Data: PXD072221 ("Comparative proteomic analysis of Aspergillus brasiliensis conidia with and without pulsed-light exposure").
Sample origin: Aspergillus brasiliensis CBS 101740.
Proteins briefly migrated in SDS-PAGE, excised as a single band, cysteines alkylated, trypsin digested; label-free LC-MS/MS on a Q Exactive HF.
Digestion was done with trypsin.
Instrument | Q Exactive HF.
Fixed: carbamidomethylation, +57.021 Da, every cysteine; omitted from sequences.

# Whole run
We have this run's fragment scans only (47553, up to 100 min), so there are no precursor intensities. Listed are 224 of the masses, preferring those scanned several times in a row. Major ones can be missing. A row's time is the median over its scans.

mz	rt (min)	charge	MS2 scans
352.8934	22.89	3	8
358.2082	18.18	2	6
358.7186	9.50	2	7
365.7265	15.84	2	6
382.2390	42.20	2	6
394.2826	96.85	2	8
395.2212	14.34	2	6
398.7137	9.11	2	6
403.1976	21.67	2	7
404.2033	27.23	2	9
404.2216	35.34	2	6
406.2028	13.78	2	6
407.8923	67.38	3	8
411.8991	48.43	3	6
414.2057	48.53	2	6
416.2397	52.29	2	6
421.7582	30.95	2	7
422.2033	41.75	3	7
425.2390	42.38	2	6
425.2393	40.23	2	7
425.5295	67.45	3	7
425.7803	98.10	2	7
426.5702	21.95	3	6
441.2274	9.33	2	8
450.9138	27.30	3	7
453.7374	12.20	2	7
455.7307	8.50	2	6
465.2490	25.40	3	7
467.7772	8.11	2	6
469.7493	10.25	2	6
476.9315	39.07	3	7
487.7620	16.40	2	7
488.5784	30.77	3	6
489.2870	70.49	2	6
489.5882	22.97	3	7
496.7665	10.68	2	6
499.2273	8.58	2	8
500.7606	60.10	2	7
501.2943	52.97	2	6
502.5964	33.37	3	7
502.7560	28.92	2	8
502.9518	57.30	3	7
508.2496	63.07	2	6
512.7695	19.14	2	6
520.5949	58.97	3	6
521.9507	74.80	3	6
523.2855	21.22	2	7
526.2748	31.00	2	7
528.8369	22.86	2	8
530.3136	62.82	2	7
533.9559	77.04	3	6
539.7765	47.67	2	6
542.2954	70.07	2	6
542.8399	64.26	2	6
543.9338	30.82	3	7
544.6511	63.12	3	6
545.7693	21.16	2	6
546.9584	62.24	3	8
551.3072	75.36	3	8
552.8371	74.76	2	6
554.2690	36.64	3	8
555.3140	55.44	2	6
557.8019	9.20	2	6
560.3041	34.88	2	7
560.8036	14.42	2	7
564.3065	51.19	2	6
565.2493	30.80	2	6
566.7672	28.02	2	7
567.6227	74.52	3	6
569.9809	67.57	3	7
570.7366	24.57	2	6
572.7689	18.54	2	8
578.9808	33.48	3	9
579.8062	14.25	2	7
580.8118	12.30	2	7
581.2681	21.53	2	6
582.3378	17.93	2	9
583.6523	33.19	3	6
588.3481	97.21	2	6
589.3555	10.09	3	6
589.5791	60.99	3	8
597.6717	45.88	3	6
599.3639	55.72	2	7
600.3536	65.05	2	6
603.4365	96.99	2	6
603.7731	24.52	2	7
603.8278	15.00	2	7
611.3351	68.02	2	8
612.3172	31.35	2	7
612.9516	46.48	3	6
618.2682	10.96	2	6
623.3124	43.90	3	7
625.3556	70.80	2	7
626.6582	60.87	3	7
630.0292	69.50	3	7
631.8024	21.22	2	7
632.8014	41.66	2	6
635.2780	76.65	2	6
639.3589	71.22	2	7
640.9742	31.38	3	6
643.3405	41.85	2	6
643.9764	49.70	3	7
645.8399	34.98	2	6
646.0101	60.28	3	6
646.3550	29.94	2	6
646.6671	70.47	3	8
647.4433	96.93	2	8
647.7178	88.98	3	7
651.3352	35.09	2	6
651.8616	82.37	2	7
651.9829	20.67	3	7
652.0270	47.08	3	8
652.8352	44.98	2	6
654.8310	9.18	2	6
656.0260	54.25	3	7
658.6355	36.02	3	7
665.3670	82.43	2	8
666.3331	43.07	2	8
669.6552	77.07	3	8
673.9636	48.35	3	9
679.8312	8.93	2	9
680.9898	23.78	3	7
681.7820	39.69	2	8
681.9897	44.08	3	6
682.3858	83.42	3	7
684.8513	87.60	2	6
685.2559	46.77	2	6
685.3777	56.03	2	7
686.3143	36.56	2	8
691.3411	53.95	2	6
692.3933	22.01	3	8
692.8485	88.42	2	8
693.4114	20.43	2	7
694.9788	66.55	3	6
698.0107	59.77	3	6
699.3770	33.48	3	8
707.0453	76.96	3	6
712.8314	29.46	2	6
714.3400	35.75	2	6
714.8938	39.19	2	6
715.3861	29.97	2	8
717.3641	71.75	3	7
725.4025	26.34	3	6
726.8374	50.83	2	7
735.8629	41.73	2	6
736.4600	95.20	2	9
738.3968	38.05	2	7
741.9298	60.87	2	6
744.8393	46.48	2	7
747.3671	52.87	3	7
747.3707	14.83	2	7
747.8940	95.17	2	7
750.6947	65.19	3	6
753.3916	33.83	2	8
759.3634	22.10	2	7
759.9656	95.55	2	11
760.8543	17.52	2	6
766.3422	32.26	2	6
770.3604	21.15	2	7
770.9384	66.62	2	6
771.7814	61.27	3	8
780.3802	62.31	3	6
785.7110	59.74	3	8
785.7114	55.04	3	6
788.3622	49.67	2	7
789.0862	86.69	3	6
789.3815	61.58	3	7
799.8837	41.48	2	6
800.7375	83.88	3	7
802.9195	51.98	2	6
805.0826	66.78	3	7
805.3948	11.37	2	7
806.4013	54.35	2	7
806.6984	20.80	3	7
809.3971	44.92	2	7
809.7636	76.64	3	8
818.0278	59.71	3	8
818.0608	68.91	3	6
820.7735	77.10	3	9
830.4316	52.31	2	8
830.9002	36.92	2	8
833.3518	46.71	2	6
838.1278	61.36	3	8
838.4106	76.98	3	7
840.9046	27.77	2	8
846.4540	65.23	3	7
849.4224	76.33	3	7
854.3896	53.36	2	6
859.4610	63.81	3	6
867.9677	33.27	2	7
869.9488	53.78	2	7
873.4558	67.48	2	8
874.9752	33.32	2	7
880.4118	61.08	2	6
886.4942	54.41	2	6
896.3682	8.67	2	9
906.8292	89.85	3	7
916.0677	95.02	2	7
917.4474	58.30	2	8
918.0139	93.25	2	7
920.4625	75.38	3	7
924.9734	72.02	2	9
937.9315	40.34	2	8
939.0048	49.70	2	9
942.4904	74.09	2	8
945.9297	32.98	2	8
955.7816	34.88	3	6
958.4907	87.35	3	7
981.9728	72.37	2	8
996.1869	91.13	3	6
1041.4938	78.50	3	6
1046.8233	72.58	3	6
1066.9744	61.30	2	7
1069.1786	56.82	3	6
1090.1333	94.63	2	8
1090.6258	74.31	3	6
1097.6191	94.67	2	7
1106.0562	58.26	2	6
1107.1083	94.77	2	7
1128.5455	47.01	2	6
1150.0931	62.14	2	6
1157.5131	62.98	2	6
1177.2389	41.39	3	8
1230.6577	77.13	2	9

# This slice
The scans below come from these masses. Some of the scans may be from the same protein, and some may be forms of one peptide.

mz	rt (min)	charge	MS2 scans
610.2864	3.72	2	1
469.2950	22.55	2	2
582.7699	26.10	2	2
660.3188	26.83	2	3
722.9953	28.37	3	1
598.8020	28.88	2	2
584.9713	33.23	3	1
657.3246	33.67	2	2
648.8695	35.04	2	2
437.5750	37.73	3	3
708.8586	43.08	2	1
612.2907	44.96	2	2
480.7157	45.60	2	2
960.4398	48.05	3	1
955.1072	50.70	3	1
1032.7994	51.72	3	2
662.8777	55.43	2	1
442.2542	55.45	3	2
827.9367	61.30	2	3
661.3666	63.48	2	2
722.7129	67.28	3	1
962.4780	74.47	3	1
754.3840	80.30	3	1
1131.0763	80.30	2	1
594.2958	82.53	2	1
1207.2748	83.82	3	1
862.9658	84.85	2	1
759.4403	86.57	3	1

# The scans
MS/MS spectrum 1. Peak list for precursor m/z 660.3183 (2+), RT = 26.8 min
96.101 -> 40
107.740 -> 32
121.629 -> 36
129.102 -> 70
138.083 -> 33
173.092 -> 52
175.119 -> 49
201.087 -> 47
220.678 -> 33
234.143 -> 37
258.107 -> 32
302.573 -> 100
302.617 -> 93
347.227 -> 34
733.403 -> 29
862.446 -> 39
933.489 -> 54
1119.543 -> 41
Ion assignments: 234.143: y2 +SK, 347.227: y3 +I, 733.403: y7, 862.446: y8 +E, 933.489: y9 +A, 1119.543: y11 +GE, 201.087: b2 +AE, 258.107: b3 +G, 129.102: y1-H2O, 173.092: a2
Proposed peptide: AEGEAESADIISK
Certainty: very strong, 99%
Alternative assignments: nothing close

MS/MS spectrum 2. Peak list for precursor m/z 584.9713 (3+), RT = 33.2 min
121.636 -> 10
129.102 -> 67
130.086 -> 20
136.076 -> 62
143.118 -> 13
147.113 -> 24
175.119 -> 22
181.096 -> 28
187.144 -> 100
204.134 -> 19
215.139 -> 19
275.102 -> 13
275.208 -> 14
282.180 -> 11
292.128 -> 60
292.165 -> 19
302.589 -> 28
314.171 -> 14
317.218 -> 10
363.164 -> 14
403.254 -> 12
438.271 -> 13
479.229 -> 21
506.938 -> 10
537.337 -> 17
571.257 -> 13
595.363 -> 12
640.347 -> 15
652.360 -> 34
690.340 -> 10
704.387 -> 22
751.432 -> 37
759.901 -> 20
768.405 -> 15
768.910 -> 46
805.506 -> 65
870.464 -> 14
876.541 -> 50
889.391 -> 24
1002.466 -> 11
Ion assignments: 147.113: y1 +K, 275.208: y2 +K, 438.271: y3 +Y, 537.337: y4 +V, 652.360: y5 +D, 751.432: y6 +V, 571.257: b6, 889.391: b9 +FNG, 1002.466: b10 +L, 129.102: y1-H2O, 130.086: y1-NH3, 314.171: int(VDV), 136.076: imm(Y)
Proposed peptide: GGGDRQFNGLVDVYKK
Certainty: very strong, 99%
Alternative assignments: nothing close

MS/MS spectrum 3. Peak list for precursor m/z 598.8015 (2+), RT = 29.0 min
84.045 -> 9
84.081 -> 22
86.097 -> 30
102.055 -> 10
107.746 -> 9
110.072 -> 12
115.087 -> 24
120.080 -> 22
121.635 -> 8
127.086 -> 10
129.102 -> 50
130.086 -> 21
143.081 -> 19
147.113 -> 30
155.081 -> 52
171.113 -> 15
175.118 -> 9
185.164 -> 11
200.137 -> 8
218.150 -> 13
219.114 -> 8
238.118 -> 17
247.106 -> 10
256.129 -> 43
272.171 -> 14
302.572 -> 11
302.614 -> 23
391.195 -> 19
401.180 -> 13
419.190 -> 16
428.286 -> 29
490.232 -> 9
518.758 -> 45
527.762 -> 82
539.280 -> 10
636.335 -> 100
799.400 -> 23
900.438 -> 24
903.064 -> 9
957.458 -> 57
Ion assignments: 147.113: y1 +K, 539.280: y5, 636.335: y6 +P, 799.400: y7 +Y, 900.438: y8 +T, 957.458: y9 +G, 527.762: y10^2+ +P, 143.081: b2 +AA, 129.102: y1-H2O, 130.086: y1-NH3, 391.195: y7-H2O^2+, 518.758: y10-H2O^2+, 115.087: a2, 127.086: int(PG-CO), 155.081: int(PG), 219.114: int(AF), 238.118: int(PGT-H2O), 256.129: int(PGT), 419.190: int(PGTY), 490.232: int(PSSAF), 84.081: imm(K-NH3), 120.080: imm(F)
Proposed peptide: AAPGTYPSSAFK
Certainty: very strong, 98%
Alternative assignments: nothing close

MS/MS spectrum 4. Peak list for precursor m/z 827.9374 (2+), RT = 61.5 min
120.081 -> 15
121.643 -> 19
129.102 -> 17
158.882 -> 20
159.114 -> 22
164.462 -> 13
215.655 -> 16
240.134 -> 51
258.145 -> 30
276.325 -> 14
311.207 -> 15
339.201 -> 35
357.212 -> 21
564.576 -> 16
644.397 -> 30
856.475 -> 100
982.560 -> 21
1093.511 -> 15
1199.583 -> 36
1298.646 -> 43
Ion assignments: 644.397: y6, 856.475: y8 +PD, 1199.583: y11 +NND, 1298.646: y12 +V, 258.145: b3 +VAS, 357.212: b4 +V, 129.102: y1-H2O, 240.134: b3-H2O, 339.201: b4-H2O, 1093.511: b11-NH3
Proposed peptide: VASVVNNDPDVGDLLK
Certainty: strong, 90%
Alternative assignments: nothing close

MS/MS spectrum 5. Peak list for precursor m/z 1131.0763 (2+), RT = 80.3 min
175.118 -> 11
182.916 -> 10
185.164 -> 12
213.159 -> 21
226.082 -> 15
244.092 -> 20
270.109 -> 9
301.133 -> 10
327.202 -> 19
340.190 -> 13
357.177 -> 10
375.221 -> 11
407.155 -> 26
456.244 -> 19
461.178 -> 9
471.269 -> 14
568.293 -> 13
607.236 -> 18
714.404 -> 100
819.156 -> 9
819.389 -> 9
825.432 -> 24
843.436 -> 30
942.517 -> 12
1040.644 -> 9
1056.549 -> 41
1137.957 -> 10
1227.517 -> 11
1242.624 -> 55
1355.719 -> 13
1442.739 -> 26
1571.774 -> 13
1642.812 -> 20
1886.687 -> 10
Ion assignments: 375.221: y3 +VEK, 714.404: y6 +PLE, 843.436: y7 +E, 942.517: y8 +V, 1056.549: y9 +N, 1242.624: y10 +W, 1355.719: y11 +I, 1442.739: y12 +S, 1571.774: y13 +E, 1642.812: y14 +A, 213.159: b2 +VI, 327.202: b3 +N, 456.244: b4 +E, 819.389: b7 +YAE, 825.432: y7-H2O, 185.164: a2, 226.082: int(NE-H2O), 244.092: int(NE), 357.177: int(INE), 407.155: int(NEY), 568.293: int(PLEVE)
Proposed peptide: VINEYAESIWNVEPLEVEK
Certainty: very strong, 99%
Alternative assignments: nothing close

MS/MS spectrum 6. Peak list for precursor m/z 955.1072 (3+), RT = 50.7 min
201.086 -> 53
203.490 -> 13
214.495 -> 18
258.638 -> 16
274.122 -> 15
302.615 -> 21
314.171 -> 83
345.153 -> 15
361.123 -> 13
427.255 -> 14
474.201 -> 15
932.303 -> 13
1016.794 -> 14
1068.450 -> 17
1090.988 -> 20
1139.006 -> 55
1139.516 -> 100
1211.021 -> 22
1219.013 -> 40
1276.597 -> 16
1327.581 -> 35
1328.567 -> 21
Ion assignments: 1068.450: y11, 1139.516: y12 +A, 1327.581: y14 +ST, 1139.006: y23^2+, 1219.013: y24^2+ +C, 201.086: b2 +AE, 314.171: b3 +I, 427.255: b4 +I, 274.122: int(IC)
Proposed peptide: AEIICPASDISEHISTAGTEGSGTSNMK
Certainty: strong, 90%
Alternative assignments: nothing close

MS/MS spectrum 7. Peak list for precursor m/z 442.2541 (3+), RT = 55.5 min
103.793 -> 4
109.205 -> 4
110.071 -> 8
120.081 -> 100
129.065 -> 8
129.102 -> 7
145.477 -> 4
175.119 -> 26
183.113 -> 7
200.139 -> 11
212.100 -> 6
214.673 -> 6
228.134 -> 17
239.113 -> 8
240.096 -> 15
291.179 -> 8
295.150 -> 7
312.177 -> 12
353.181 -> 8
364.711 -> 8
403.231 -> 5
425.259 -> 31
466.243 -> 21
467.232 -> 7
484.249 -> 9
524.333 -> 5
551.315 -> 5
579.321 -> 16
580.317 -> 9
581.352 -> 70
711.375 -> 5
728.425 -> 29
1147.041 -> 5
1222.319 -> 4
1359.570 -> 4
Ion assignments: 175.119: y1 +R, 312.177: y2 +H, 425.259: y3 +I, 524.333: y4 +V, 581.352: y5 +G, 291.179: y5^2+, 728.425: y6 +F, 364.711: y6^2+, 484.249: b4, 295.150: y2-NH3, 239.113: b2-H2O, 240.096: b2-NH3, 353.181: b3-NH3, 466.243: b4-H2O, 467.232: b4-NH3, 579.321: b5-H2O, 580.317: b5-NH3, 200.139: int(LN-CO), 228.134: int(LN), 110.071: imm(H), 120.081: imm(F)
Proposed peptide: QQLNIFGVIHR
Certainty: very strong, 99%
Alternative assignments: nothing close

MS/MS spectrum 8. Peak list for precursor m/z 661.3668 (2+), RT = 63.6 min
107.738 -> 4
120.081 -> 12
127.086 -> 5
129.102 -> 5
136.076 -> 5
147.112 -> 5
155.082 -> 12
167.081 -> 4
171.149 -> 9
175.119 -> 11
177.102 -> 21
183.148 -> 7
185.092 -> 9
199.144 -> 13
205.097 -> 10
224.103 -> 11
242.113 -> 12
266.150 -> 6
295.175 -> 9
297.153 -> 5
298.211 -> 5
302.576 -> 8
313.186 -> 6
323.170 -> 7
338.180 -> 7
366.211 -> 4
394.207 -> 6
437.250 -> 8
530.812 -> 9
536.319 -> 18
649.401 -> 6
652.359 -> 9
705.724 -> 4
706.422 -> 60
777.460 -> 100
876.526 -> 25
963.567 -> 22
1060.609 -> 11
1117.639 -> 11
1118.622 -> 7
Ion assignments: 175.119: y1 +R, 338.180: y2 +Y, 437.250: y3 +V, 536.319: y4 +V, 649.401: y5 +I, 706.422: y6 +G, 777.460: y7 +A, 876.526: y8 +V, 963.567: y9 +S, 1060.609: y10 +P, 530.812: y10^2+, 1117.639: y11 +G, 205.097: b2 +GF, 177.102: a2, 652.359: parent-H2O^2+, 127.086: int(GP-CO), 155.082: int(GP), 167.081: int(PS-H2O), 171.149: int(VV-CO), 185.092: int(PS), 199.144: int(VV), 224.103: int(GPS-H2O), 242.113: int(GPS), 120.081: imm(F), 136.076: imm(Y)
Proposed peptide: GFGPSVAGIVVYR
Certainty: very strong, 99%
Alternative assignments: nothing close

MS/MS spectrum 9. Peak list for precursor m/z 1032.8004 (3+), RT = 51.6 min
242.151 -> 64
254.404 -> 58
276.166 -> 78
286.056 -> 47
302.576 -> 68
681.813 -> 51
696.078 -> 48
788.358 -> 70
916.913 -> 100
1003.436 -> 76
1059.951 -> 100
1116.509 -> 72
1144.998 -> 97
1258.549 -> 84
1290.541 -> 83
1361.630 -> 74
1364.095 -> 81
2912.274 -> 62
Ion assignments: 276.166: y2 +TR, 1361.630: y11, 788.358: y13^2+ +VD, 916.913: y16^2+ +AAD, 1059.951: y19^2+ +NGD, 1116.509: y20^2+ +L, 1144.998: y21^2+ +G, 1290.541: y24^2+ +GSM[+15.9949], 1364.095: y25^2+ +F, 242.151: b3 +AAV, 1258.549: y24-CH4SO^2+
Proposed peptide: AAVQFGSM[+15.9949]GLNGDAADVDIDENREEAETR
Certainty: strong, 90%
Alternative assignments: nothing close

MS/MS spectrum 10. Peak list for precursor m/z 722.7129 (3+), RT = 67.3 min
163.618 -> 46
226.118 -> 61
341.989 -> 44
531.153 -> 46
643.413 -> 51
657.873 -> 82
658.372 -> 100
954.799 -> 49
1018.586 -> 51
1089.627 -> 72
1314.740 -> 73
Ion assignments: 643.413: y5, 1018.586: y8 +LFD, 1089.627: y9 +A, 1314.740: y11 +PQ, 657.873: y11^2+, 226.118: int(PQ), 658.372: y11^2+ iso1
Proposed peptide: ETTGYSVNPQALFDIQVKR
Certainty: weak, 60%
Alternative assignments: nothing close

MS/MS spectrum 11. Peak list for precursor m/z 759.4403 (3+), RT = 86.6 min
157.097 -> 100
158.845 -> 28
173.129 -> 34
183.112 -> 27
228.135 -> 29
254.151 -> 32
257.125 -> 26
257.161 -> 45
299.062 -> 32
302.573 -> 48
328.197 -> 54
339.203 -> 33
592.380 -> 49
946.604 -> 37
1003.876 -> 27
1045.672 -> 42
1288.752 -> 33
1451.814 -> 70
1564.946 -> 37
Ion assignments: 592.380: y5, 946.604: y8 +QLI, 1045.672: y9 +V, 1288.752: y11 +DQ, 1451.814: y12 +Y, 157.097: b2 +GV, 228.135: b3 +A, 257.125: int(AGAG)
Proposed peptide: GVAGAGVLSIYDQVQLILFGKK
Certainty: strong, 90%
Alternative assignments: nothing close

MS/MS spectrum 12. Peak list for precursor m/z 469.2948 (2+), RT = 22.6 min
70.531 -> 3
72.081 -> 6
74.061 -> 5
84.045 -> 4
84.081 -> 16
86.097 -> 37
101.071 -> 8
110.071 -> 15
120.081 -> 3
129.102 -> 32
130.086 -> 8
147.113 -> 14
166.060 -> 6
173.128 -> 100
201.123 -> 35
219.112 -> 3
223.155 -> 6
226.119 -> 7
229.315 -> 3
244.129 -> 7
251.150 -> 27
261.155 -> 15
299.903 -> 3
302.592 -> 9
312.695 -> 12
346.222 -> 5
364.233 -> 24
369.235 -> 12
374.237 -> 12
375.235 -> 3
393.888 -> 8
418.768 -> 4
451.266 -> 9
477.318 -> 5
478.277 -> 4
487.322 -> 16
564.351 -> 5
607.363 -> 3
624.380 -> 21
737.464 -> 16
Ion assignments: 147.113: y1 +K, 261.155: y2 +N, 374.237: y3 +I, 487.322: y4 +L, 624.380: y5 +H, 312.695: y5^2+, 737.464: y6 +I, 369.235: y6^2+, 418.768: y7^2+ +V, 201.123: b2 +TV, 451.266: b4 +IH, 564.351: b5 +L, 129.102: y1-H2O, 130.086: y1-NH3, 244.129: y2-NH3, 74.061: a1, 173.128: a2, 223.155: int(IH-CO), 251.150: int(IH), 364.233: int(IHL), 477.318: int(IHLI), 478.277: int(HLIN), 72.081: imm(V), 84.081: imm(K-NH3), 86.097: imm(L/I), 110.071: imm(H)
Proposed peptide: TVIHLINK
Certainty: very strong, 99%
Alternative assignments: nothing close

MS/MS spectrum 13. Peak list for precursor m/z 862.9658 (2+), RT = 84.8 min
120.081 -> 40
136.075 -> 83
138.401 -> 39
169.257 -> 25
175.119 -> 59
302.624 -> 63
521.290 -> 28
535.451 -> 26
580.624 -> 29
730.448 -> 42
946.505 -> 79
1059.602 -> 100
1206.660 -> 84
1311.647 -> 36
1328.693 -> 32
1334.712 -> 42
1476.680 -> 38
Ion assignments: 175.119: y1 +R, 730.448: y6, 946.505: y8 +TD, 1059.602: y9 +L, 1206.660: y10 +F, 1334.712: y11 +Q, 521.290: y9-H2O^2+, 120.081: imm(F), 136.075: imm(Y)
Proposed peptide: LGGYQFLTDLTLLDR
Certainty: strong, 90%
Alternative assignments: nothing close

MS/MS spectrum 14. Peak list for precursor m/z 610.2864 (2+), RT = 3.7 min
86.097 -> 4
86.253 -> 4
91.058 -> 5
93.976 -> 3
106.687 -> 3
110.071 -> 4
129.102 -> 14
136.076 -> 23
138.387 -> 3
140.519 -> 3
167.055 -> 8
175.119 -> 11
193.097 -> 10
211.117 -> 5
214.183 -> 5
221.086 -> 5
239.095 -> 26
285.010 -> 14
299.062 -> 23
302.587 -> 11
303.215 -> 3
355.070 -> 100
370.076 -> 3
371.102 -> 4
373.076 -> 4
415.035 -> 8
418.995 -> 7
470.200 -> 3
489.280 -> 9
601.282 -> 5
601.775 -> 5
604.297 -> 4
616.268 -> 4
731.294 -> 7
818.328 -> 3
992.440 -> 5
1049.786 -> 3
Ion assignments: 175.119: y1 +R, 489.280: y4 +SLN, 604.297: y5 +D, 992.440: y9, 616.268: b6, 731.294: b7 +D, 818.328: b8 +S, 211.117: b2-NH3, 601.282: parent-H2O^2+, 601.775: parent-NH3^2+, 86.097: imm(L/I)
Proposed peptide: ARGESDDSLNR
Certainty: very strong, 99%
Alternative assignments: nothing close

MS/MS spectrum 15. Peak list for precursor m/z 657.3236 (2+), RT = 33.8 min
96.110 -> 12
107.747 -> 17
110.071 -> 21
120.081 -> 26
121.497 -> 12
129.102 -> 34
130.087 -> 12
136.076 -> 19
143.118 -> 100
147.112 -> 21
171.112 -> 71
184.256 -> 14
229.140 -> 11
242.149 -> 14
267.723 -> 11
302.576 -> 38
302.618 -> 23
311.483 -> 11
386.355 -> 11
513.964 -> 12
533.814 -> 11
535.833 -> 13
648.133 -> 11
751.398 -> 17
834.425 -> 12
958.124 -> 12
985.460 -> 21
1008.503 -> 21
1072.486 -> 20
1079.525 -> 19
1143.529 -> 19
Ion assignments: 147.112: y1 +K, 751.398: y6, 985.460: y8 +SM[+15.9949], 1072.486: y9 +S, 1143.529: y10 +A, 171.112: b2 +AV, 242.149: b3 +A, 129.102: y1-H2O, 130.087: y1-NH3, 1079.525: y10-CH4SO, 143.118: a2, 120.081: imm(F)
Proposed peptide: AVASSM[+15.9949]ETNFLK
Certainty: strong, 90%
Alternative assignments: nothing close

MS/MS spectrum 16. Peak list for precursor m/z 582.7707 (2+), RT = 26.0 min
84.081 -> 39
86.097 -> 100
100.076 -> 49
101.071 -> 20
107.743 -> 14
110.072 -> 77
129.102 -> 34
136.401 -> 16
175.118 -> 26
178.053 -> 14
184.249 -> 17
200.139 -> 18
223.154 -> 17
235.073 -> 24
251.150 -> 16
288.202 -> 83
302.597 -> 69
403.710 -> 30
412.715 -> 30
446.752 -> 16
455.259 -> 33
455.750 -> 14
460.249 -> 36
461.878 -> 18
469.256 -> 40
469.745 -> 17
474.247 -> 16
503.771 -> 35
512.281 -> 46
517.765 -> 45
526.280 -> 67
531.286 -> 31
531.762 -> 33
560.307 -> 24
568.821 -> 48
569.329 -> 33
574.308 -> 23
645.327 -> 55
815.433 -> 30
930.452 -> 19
Ion assignments: 175.118: y1 +R, 288.202: y2 +L, 531.286: y5 +GAD, 645.327: y6 +N, 815.433: y8 +GL, 930.452: y9 +D, 235.073: b2 +M[+15.9949]S, 86.097: imm(L/I)
Proposed peptide: M[+15.9949]SDGLNGADLR
Certainty: very strong, 99%
Alternative assignments: nothing close

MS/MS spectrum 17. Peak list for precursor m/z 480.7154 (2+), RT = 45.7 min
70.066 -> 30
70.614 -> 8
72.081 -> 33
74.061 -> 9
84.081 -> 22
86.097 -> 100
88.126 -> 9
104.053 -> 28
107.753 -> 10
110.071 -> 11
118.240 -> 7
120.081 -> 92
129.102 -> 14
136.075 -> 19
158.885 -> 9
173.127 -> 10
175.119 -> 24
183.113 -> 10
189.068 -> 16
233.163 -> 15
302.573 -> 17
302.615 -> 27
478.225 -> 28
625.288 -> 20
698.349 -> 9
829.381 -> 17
Ion assignments: 175.119: y1 +R, 478.225: y4 +STD, 625.288: y5 +F, 829.381: y7 +GF, 189.068: b2 +MG, 74.061: imm(T), 104.053: imm(M), 120.081: imm(F)
Proposed peptide: MGFFSTDR
Certainty: very strong, 99%
Alternative assignments: nothing close

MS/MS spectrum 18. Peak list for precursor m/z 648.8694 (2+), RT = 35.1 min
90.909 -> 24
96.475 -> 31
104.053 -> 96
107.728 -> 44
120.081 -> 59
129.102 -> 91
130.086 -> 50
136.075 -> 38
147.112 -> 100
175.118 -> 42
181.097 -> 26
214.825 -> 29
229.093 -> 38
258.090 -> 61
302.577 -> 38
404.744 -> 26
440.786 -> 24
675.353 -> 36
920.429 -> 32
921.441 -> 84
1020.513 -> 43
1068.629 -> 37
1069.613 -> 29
Ion assignments: no ion series assigned
Proposed peptide: not identified

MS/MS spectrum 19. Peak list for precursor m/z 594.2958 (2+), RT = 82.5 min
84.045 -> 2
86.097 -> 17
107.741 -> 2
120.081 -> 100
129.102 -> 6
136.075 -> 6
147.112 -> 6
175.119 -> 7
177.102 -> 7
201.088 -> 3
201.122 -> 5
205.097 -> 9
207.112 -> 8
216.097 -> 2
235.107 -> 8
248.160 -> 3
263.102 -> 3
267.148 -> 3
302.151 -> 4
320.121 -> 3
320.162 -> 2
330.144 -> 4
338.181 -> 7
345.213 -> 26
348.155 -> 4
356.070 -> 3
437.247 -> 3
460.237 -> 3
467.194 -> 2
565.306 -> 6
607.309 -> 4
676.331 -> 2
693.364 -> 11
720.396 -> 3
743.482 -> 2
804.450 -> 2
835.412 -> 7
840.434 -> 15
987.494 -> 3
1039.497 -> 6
Ion assignments: 175.119: y1 +R, 338.181: y2 +Y, 437.247: y3 +V, 565.306: y4 +Q, 693.364: y5 +Q, 840.434: y6 +F, 987.494: y7 +F, 201.088: b2 +[+42.0106]-AS, 348.155: b3 +F, 676.331: y5-NH3, 330.144: b3-H2O, 320.162: a3, 207.112: int(SF-CO), 235.107: int(SF), 84.045: imm(Q-NH3), 120.081: imm(F), 136.075: imm(Y)
Proposed peptide: [+42.0106]-ASFFQQVYR
Certainty: very strong, 99%
Alternative assignments: nothing close

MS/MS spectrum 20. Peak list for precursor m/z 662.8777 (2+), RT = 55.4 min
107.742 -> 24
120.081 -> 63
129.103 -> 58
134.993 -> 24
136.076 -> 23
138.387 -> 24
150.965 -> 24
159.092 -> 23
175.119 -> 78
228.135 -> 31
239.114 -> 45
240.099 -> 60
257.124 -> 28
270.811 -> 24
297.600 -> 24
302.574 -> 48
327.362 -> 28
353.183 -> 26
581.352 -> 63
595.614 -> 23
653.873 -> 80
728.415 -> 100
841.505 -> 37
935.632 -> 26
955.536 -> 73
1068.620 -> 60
The same neutral mass as scan 7, in a different charge state and at about the same time. Recurring here: that scan's y1, y5 and y6.
Ion assignments: 175.119: y1 +R, 581.352: y5, 728.415: y6 +F, 841.505: y7 +I, 955.536: y8 +N, 1068.620: y9 +L, 257.124: b2 +QQ, 239.114: b2-H2O, 240.099: b2-NH3, 353.183: b3-NH3, 653.873: parent-H2O^2+, 228.135: int(LN), 120.081: imm(F)
Proposed peptide: QQLNIFGVIHR
Certainty: very strong, 99%
Alternative assignments: nothing close

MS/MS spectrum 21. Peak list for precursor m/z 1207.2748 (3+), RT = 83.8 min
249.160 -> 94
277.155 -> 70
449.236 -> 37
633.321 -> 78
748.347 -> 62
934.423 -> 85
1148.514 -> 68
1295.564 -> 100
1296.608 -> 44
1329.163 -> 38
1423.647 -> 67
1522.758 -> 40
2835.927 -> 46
Ion assignments: 633.321: y6, 748.347: y7 +D, 934.423: y8 +W, 1148.514: y10 +DV, 1423.647: y12 +QF, 277.155: b2 +YI, 449.236: b4 +AT, 249.160: a2
Proposed peptide: YIATLGVEVHPLGFSTNLGNIQFDVWDTAGQEK
Certainty: weak, 60%
Alternative assignments: nothing close

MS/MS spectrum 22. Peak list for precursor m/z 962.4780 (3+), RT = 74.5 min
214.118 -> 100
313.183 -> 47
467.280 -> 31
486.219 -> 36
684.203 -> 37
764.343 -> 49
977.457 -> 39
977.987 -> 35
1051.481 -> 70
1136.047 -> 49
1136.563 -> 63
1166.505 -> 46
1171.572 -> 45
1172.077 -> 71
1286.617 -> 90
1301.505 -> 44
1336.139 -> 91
Ion assignments: 977.457: y16^2+, 1136.047: y19^2+ +GLF, 1171.572: y20^2+ +A, 1286.617: y22^2+ +TE, 1336.139: y23^2+ +V, 214.118: b2 +NV, 313.183: b3 +V, 1172.077: y20^2+ iso1
Proposed peptide: NVVTEAGLFAIKDYRDAINQDDFNR as its M+1 isotope
Certainty: weak, 60%
Alternative assignments: nothing close

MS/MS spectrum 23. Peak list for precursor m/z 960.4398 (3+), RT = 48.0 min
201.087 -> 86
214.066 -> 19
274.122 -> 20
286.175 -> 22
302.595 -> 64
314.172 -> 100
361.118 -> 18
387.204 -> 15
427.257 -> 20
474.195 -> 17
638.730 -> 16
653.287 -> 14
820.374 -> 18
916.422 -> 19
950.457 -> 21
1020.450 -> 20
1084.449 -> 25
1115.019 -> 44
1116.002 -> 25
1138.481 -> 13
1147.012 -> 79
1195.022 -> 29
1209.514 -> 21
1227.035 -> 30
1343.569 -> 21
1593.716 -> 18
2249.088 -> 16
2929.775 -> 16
Relative to scan 6, this peptide measures about 16.00 Da heavier. The peaks in common include that scan's b2, b3 and b4. Shifted by that mass, divided by the ion's charge: scan 6's y11 to 1084.449, y14 to 1343.569, y23^2+ to 1147.012, y24^2+ to 1227.035.
Ion assignments: 653.287: y6, 1084.449: y11, 1343.569: y14 +STA, 1593.716: y16 +HI, 1147.012: y23^2+, 1227.035: y24^2+ +C, 201.087: b2 +AE, 314.172: b3 +I, 427.257: b4 +I, 1138.481: y12-NH3, 1115.019: y23-CH4SO^2+, 1195.022: y24-CH4SO^2+, 286.175: a3, 274.122: int(IC), 387.204: int(IIC)
Proposed peptide: AEIICPASDISEHISTAGTEGSGTSNM[+15.9949]K
Certainty: strong, 90%
Alternative assignments: nothing close

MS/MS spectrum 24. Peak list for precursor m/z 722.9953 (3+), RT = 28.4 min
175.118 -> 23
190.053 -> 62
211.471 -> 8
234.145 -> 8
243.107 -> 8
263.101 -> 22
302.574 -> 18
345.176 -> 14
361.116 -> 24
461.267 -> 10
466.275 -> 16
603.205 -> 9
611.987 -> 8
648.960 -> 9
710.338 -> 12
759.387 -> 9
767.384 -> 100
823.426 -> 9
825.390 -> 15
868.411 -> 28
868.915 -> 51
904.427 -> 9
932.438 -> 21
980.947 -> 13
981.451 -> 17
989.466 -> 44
Ion assignments: 175.118: y1 +R, 466.275: y3 +YK, 710.338: y5 +ED, 823.426: y6 +L, 767.384: y12^2+, 868.411: y14^2+ +SD, 932.438: y16^2+ +GA, 989.466: y17^2+ +N, 190.053: b1 +[+42.0106]-M[+15.9949], 361.116: b3 +NG, 980.947: y17-NH3^2+, 243.107: int(NGA), 868.915: y14^2+ iso1, 981.451: y17-NH3^2+ iso1
Proposed peptide: [+42.0106]-M[+15.9949]NGASDPEREQALEDYKR
Certainty: very strong, 99%
Alternative assignments: nothing close

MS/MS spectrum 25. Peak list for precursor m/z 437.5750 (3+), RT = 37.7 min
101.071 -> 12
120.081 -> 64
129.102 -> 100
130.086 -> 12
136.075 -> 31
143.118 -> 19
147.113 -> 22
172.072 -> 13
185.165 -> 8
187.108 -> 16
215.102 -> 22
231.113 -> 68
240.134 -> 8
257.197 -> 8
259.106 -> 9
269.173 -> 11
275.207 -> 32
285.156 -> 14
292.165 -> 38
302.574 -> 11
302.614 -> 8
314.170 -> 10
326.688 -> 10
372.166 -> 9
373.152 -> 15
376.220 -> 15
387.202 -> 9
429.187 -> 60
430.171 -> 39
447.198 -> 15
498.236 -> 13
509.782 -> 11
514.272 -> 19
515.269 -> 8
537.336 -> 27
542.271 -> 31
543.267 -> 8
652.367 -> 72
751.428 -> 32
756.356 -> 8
Relative to scan 2, the neutral mass is about 442.19 Da lighter. The peaks in common include scan 2's y1, y2, y4, y5 and y6. Shifted by that mass: that scan's b9 to 447.198 (b4 here).
Ion assignments: 147.113: y1 +K, 275.207: y2 +K, 537.336: y4 +VY, 269.173: y4^2+, 652.367: y5 +D, 326.688: y5^2+, 751.428: y6 +V, 376.220: y6^2+, 447.198: b4, 129.102: y1-H2O, 130.086: y1-NH3, 257.197: y2-H2O, 509.782: y9-NH3^2+, 259.106: b2-NH3, 372.166: b3-H2O, 373.152: b3-NH3, 429.187: b4-H2O, 430.171: b4-NH3, 542.271: b5-H2O, 101.071: a1, 172.072: int(NG), 187.108: int(VD-CO), 215.102: int(VD), 285.156: int(NGL), 292.165: int(YK), 314.170: int(VDV), 120.081: imm(F), 136.075: imm(Y)
Proposed peptide: QFNGLVDVYKK
Certainty: very strong, 99%
Alternative assignments: nothing close

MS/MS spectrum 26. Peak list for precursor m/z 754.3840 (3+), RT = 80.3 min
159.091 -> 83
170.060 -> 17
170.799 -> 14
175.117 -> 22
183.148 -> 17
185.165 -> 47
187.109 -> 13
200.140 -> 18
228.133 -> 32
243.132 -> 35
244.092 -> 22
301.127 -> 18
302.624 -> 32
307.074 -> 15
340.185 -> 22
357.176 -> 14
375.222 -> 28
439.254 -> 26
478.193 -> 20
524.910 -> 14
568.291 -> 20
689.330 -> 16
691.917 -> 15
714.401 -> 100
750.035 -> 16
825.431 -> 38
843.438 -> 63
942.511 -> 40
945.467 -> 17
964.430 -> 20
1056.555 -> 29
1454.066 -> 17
The same neutral mass as scan 5, at another charge and at about the same time. The peaks in common include scan 5's y3, y6, y7, y8 and y9.
Ion assignments: 375.222: y3 +VEK, 714.401: y6 +PLE, 843.438: y7 +E, 942.511: y8 +V, 1056.555: y9 +N, 825.431: y7-H2O, 185.165: a2, 200.140: int(IN-CO), 228.133: int(IN), 243.132: int(LE), 244.092: int(NE), 301.127: int(WN), 340.185: int(EPL), 357.176: int(INE), 439.254: int(VEPL), 478.193: int(NEYA), 159.091: imm(W)
Proposed peptide: VINEYAESIWNVEPLEVEK
Certainty: strong, 90%
Alternative assignments: nothing close

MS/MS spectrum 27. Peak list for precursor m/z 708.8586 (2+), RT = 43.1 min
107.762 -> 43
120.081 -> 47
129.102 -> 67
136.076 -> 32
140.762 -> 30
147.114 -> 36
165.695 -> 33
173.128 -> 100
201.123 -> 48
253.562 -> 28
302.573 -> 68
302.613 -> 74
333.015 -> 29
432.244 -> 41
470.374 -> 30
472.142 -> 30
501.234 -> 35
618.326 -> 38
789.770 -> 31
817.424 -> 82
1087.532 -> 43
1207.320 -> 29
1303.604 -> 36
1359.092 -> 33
Ion assignments: 147.114: y1 +K, 432.244: y4 +GEV, 618.326: y5 +W, 817.424: y7 +AQ, 1087.532: y10 +GNV, 1303.604: y12 +SE, 201.123: b2 +IS, 501.234: b5 +EGN, 129.102: y1-H2O, 173.128: a2
Proposed peptide: ISEGNVAQWGEVK
Certainty: very strong, 99%
Alternative assignments: nothing close

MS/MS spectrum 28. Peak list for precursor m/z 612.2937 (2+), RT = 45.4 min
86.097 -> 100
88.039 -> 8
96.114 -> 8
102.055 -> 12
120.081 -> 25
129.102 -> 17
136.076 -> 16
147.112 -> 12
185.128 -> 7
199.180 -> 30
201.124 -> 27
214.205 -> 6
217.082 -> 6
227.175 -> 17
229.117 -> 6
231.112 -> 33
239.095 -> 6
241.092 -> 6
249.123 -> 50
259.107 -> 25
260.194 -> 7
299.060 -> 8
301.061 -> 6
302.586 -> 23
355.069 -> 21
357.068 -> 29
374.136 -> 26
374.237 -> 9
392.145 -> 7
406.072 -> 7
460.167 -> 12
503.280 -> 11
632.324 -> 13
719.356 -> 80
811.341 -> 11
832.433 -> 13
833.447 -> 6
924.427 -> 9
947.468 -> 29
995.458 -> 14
Ion assignments: 147.112: y1 +K, 260.194: y2 +I, 374.237: y3 +N, 503.280: y4 +E, 632.324: y5 +E, 719.356: y6 +S, 832.433: y7 +I, 947.468: y8 +D, 392.145: b3 +EFD, 129.102: y1-H2O, 259.107: b2-H2O, 374.136: b3-H2O, 102.055: a1, 249.123: a2, 201.124: int(IS), 217.082: int(SE), 229.117: int(DI), 460.167: int(SEEN), 86.097: imm(L/I), 88.039: imm(D), 120.081: imm(F)
Proposed peptide: EFDISEENIK
Certainty: very strong, 99%
Alternative assignments: nothing close

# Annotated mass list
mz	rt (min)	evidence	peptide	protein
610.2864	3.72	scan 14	ARGESDDSLNR	40S ribosomal protein S21 (A0A1L9UMB1)
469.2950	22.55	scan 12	TVIHLINK	Alpha-1,4 glucan phosphorylase (A0A1L9UPZ3)
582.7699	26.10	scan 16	M[+15.9949]SDGLNGADLR	AAA+ ATPase domain-containing protein (A0A1L9UGN4)
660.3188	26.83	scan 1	AEGEAESADIISK	Prohibitin (A0A1L9UPT5)
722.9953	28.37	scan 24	[+42.0106]-M[+15.9949]NGASDPEREQALEDYKR	AAA+ ATPase domain-containing protein (A0A1L9UGN4)
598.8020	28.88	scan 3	AAPGTYPSSAFK	RNA polymerase II degradation factor 1 (A0A1L9UWI9)
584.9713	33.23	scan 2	GGGDRQFNGLVDVYKK	ADP/ATP translocase (A0A1L9UFY7)
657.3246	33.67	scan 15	AVASSM[+15.9949]ETNFLK	AAA+ ATPase domain-containing protein (A0A1L9UGN4)
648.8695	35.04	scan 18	unlabelled	-
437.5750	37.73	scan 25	QFNGLVDVYKK	ADP/ATP translocase (A0A1L9UFY7)
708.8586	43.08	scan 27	ISEGNVAQWGEVK	RNA polymerase II degradation factor 1 (A0A1L9UWI9)
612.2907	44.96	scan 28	EFDISEENIK	AAA+ ATPase domain-containing protein (A0A1L9UGN4)
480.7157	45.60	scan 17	MGFFSTDR	Alpha-1,4 glucan phosphorylase (A0A1L9UPZ3)
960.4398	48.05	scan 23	AEIICPASDISEHISTAGTEGSGTSNM[+15.9949]K	Alpha-1,4 glucan phosphorylase (A0A1L9UPZ3)
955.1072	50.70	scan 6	AEIICPASDISEHISTAGTEGSGTSNMK	Alpha-1,4 glucan phosphorylase (A0A1L9UPZ3)
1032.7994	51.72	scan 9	AAVQFGSM[+15.9949]GLNGDAADVDIDENREEAETR	RNA polymerase II degradation factor 1 (A0A1L9UWI9)
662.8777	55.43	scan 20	QQLNIFGVIHR	Alpha-1,4 glucan phosphorylase (A0A1L9UPZ3)
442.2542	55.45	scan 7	QQLNIFGVIHR	Alpha-1,4 glucan phosphorylase (A0A1L9UPZ3)
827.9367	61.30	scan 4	VASVVNNDPDVGDLLK	Alpha-1,4 glucan phosphorylase (A0A1L9UPZ3)
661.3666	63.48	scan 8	GFGPSVAGIVVYR	ADP/ATP translocase (A0A1L9UFY7)
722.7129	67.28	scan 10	ETTGYSVNPQALFDIQVKR (uncertain)	Alpha-1,4 glucan phosphorylase (A0A1L9UPZ3), if the peptide is right
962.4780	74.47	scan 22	NVVTEAGLFAIKDYRDAINQDDFNR as its M+1 isotope (uncertain)	AAA+ ATPase domain-containing protein (A0A1L9UGN4), if the peptide is right
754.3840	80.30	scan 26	VINEYAESIWNVEPLEVEK	Alpha-1,4 glucan phosphorylase (A0A1L9UPZ3)
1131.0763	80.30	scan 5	VINEYAESIWNVEPLEVEK	Alpha-1,4 glucan phosphorylase (A0A1L9UPZ3)
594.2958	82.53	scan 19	[+42.0106]-ASFFQQVYR	Prohibitin (A0A1L9UPT5)
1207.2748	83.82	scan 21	YIATLGVEVHPLGFSTNLGNIQFDVWDTAGQEK (uncertain)	GTP-binding nuclear protein (A0A1L9UNS6), if the peptide is right
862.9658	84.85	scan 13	LGGYQFLTDLTLLDR	Alpha-1,4 glucan phosphorylase (A0A1L9UPZ3)
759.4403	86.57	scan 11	GVAGAGVLSIYDQVQLILFGKK	ADP/ATP translocase (A0A1L9UFY7)

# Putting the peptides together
- Scans 1 and 19: 2 peptides of Prohibitin (ASPBRDRAFT_194502, A0A1L9UPT5). These scans cover residues 2-10 and 213-225 of its 279 residues.
- Scans 2, 8, 11 and 25: 4 peptides of ADP/ATP translocase (ASPBRDRAFT_44794, A0A1L9UFY7). These scans cover residues 109-124, 137-149 and 240-261 of its 267 residues.
- Scans 3, 9 and 27: 3 peptides of RNA polymerase II degradation factor 1 (ASPBRDRAFT_117017, A0A1L9UWI9). These scans cover residues 98-110, 396-407 and 437-465 of its 907 residues.
- Scans 4, 5, 6, 7, 12, 13, 17, 20, 23 and 26: 7 peptides of Alpha-1,4 glucan phosphorylase (ASPBRDRAFT_671154, A0A1L9UPZ3). These scans cover residues 553-567, 623-633, 668-691, 703-730 and 855-881 of its 881 residues. Scan 10 may belong here too.
- Scans 15, 16, 24 and 28: 4 peptides of AAA+ ATPase domain-containing protein (ASPBRDRAFT_128516, A0A1L9UGN4). These scans cover residues 1-18, 43-52, 190-201 and 338-348 of its 393 residues. Scan 22 may belong here too.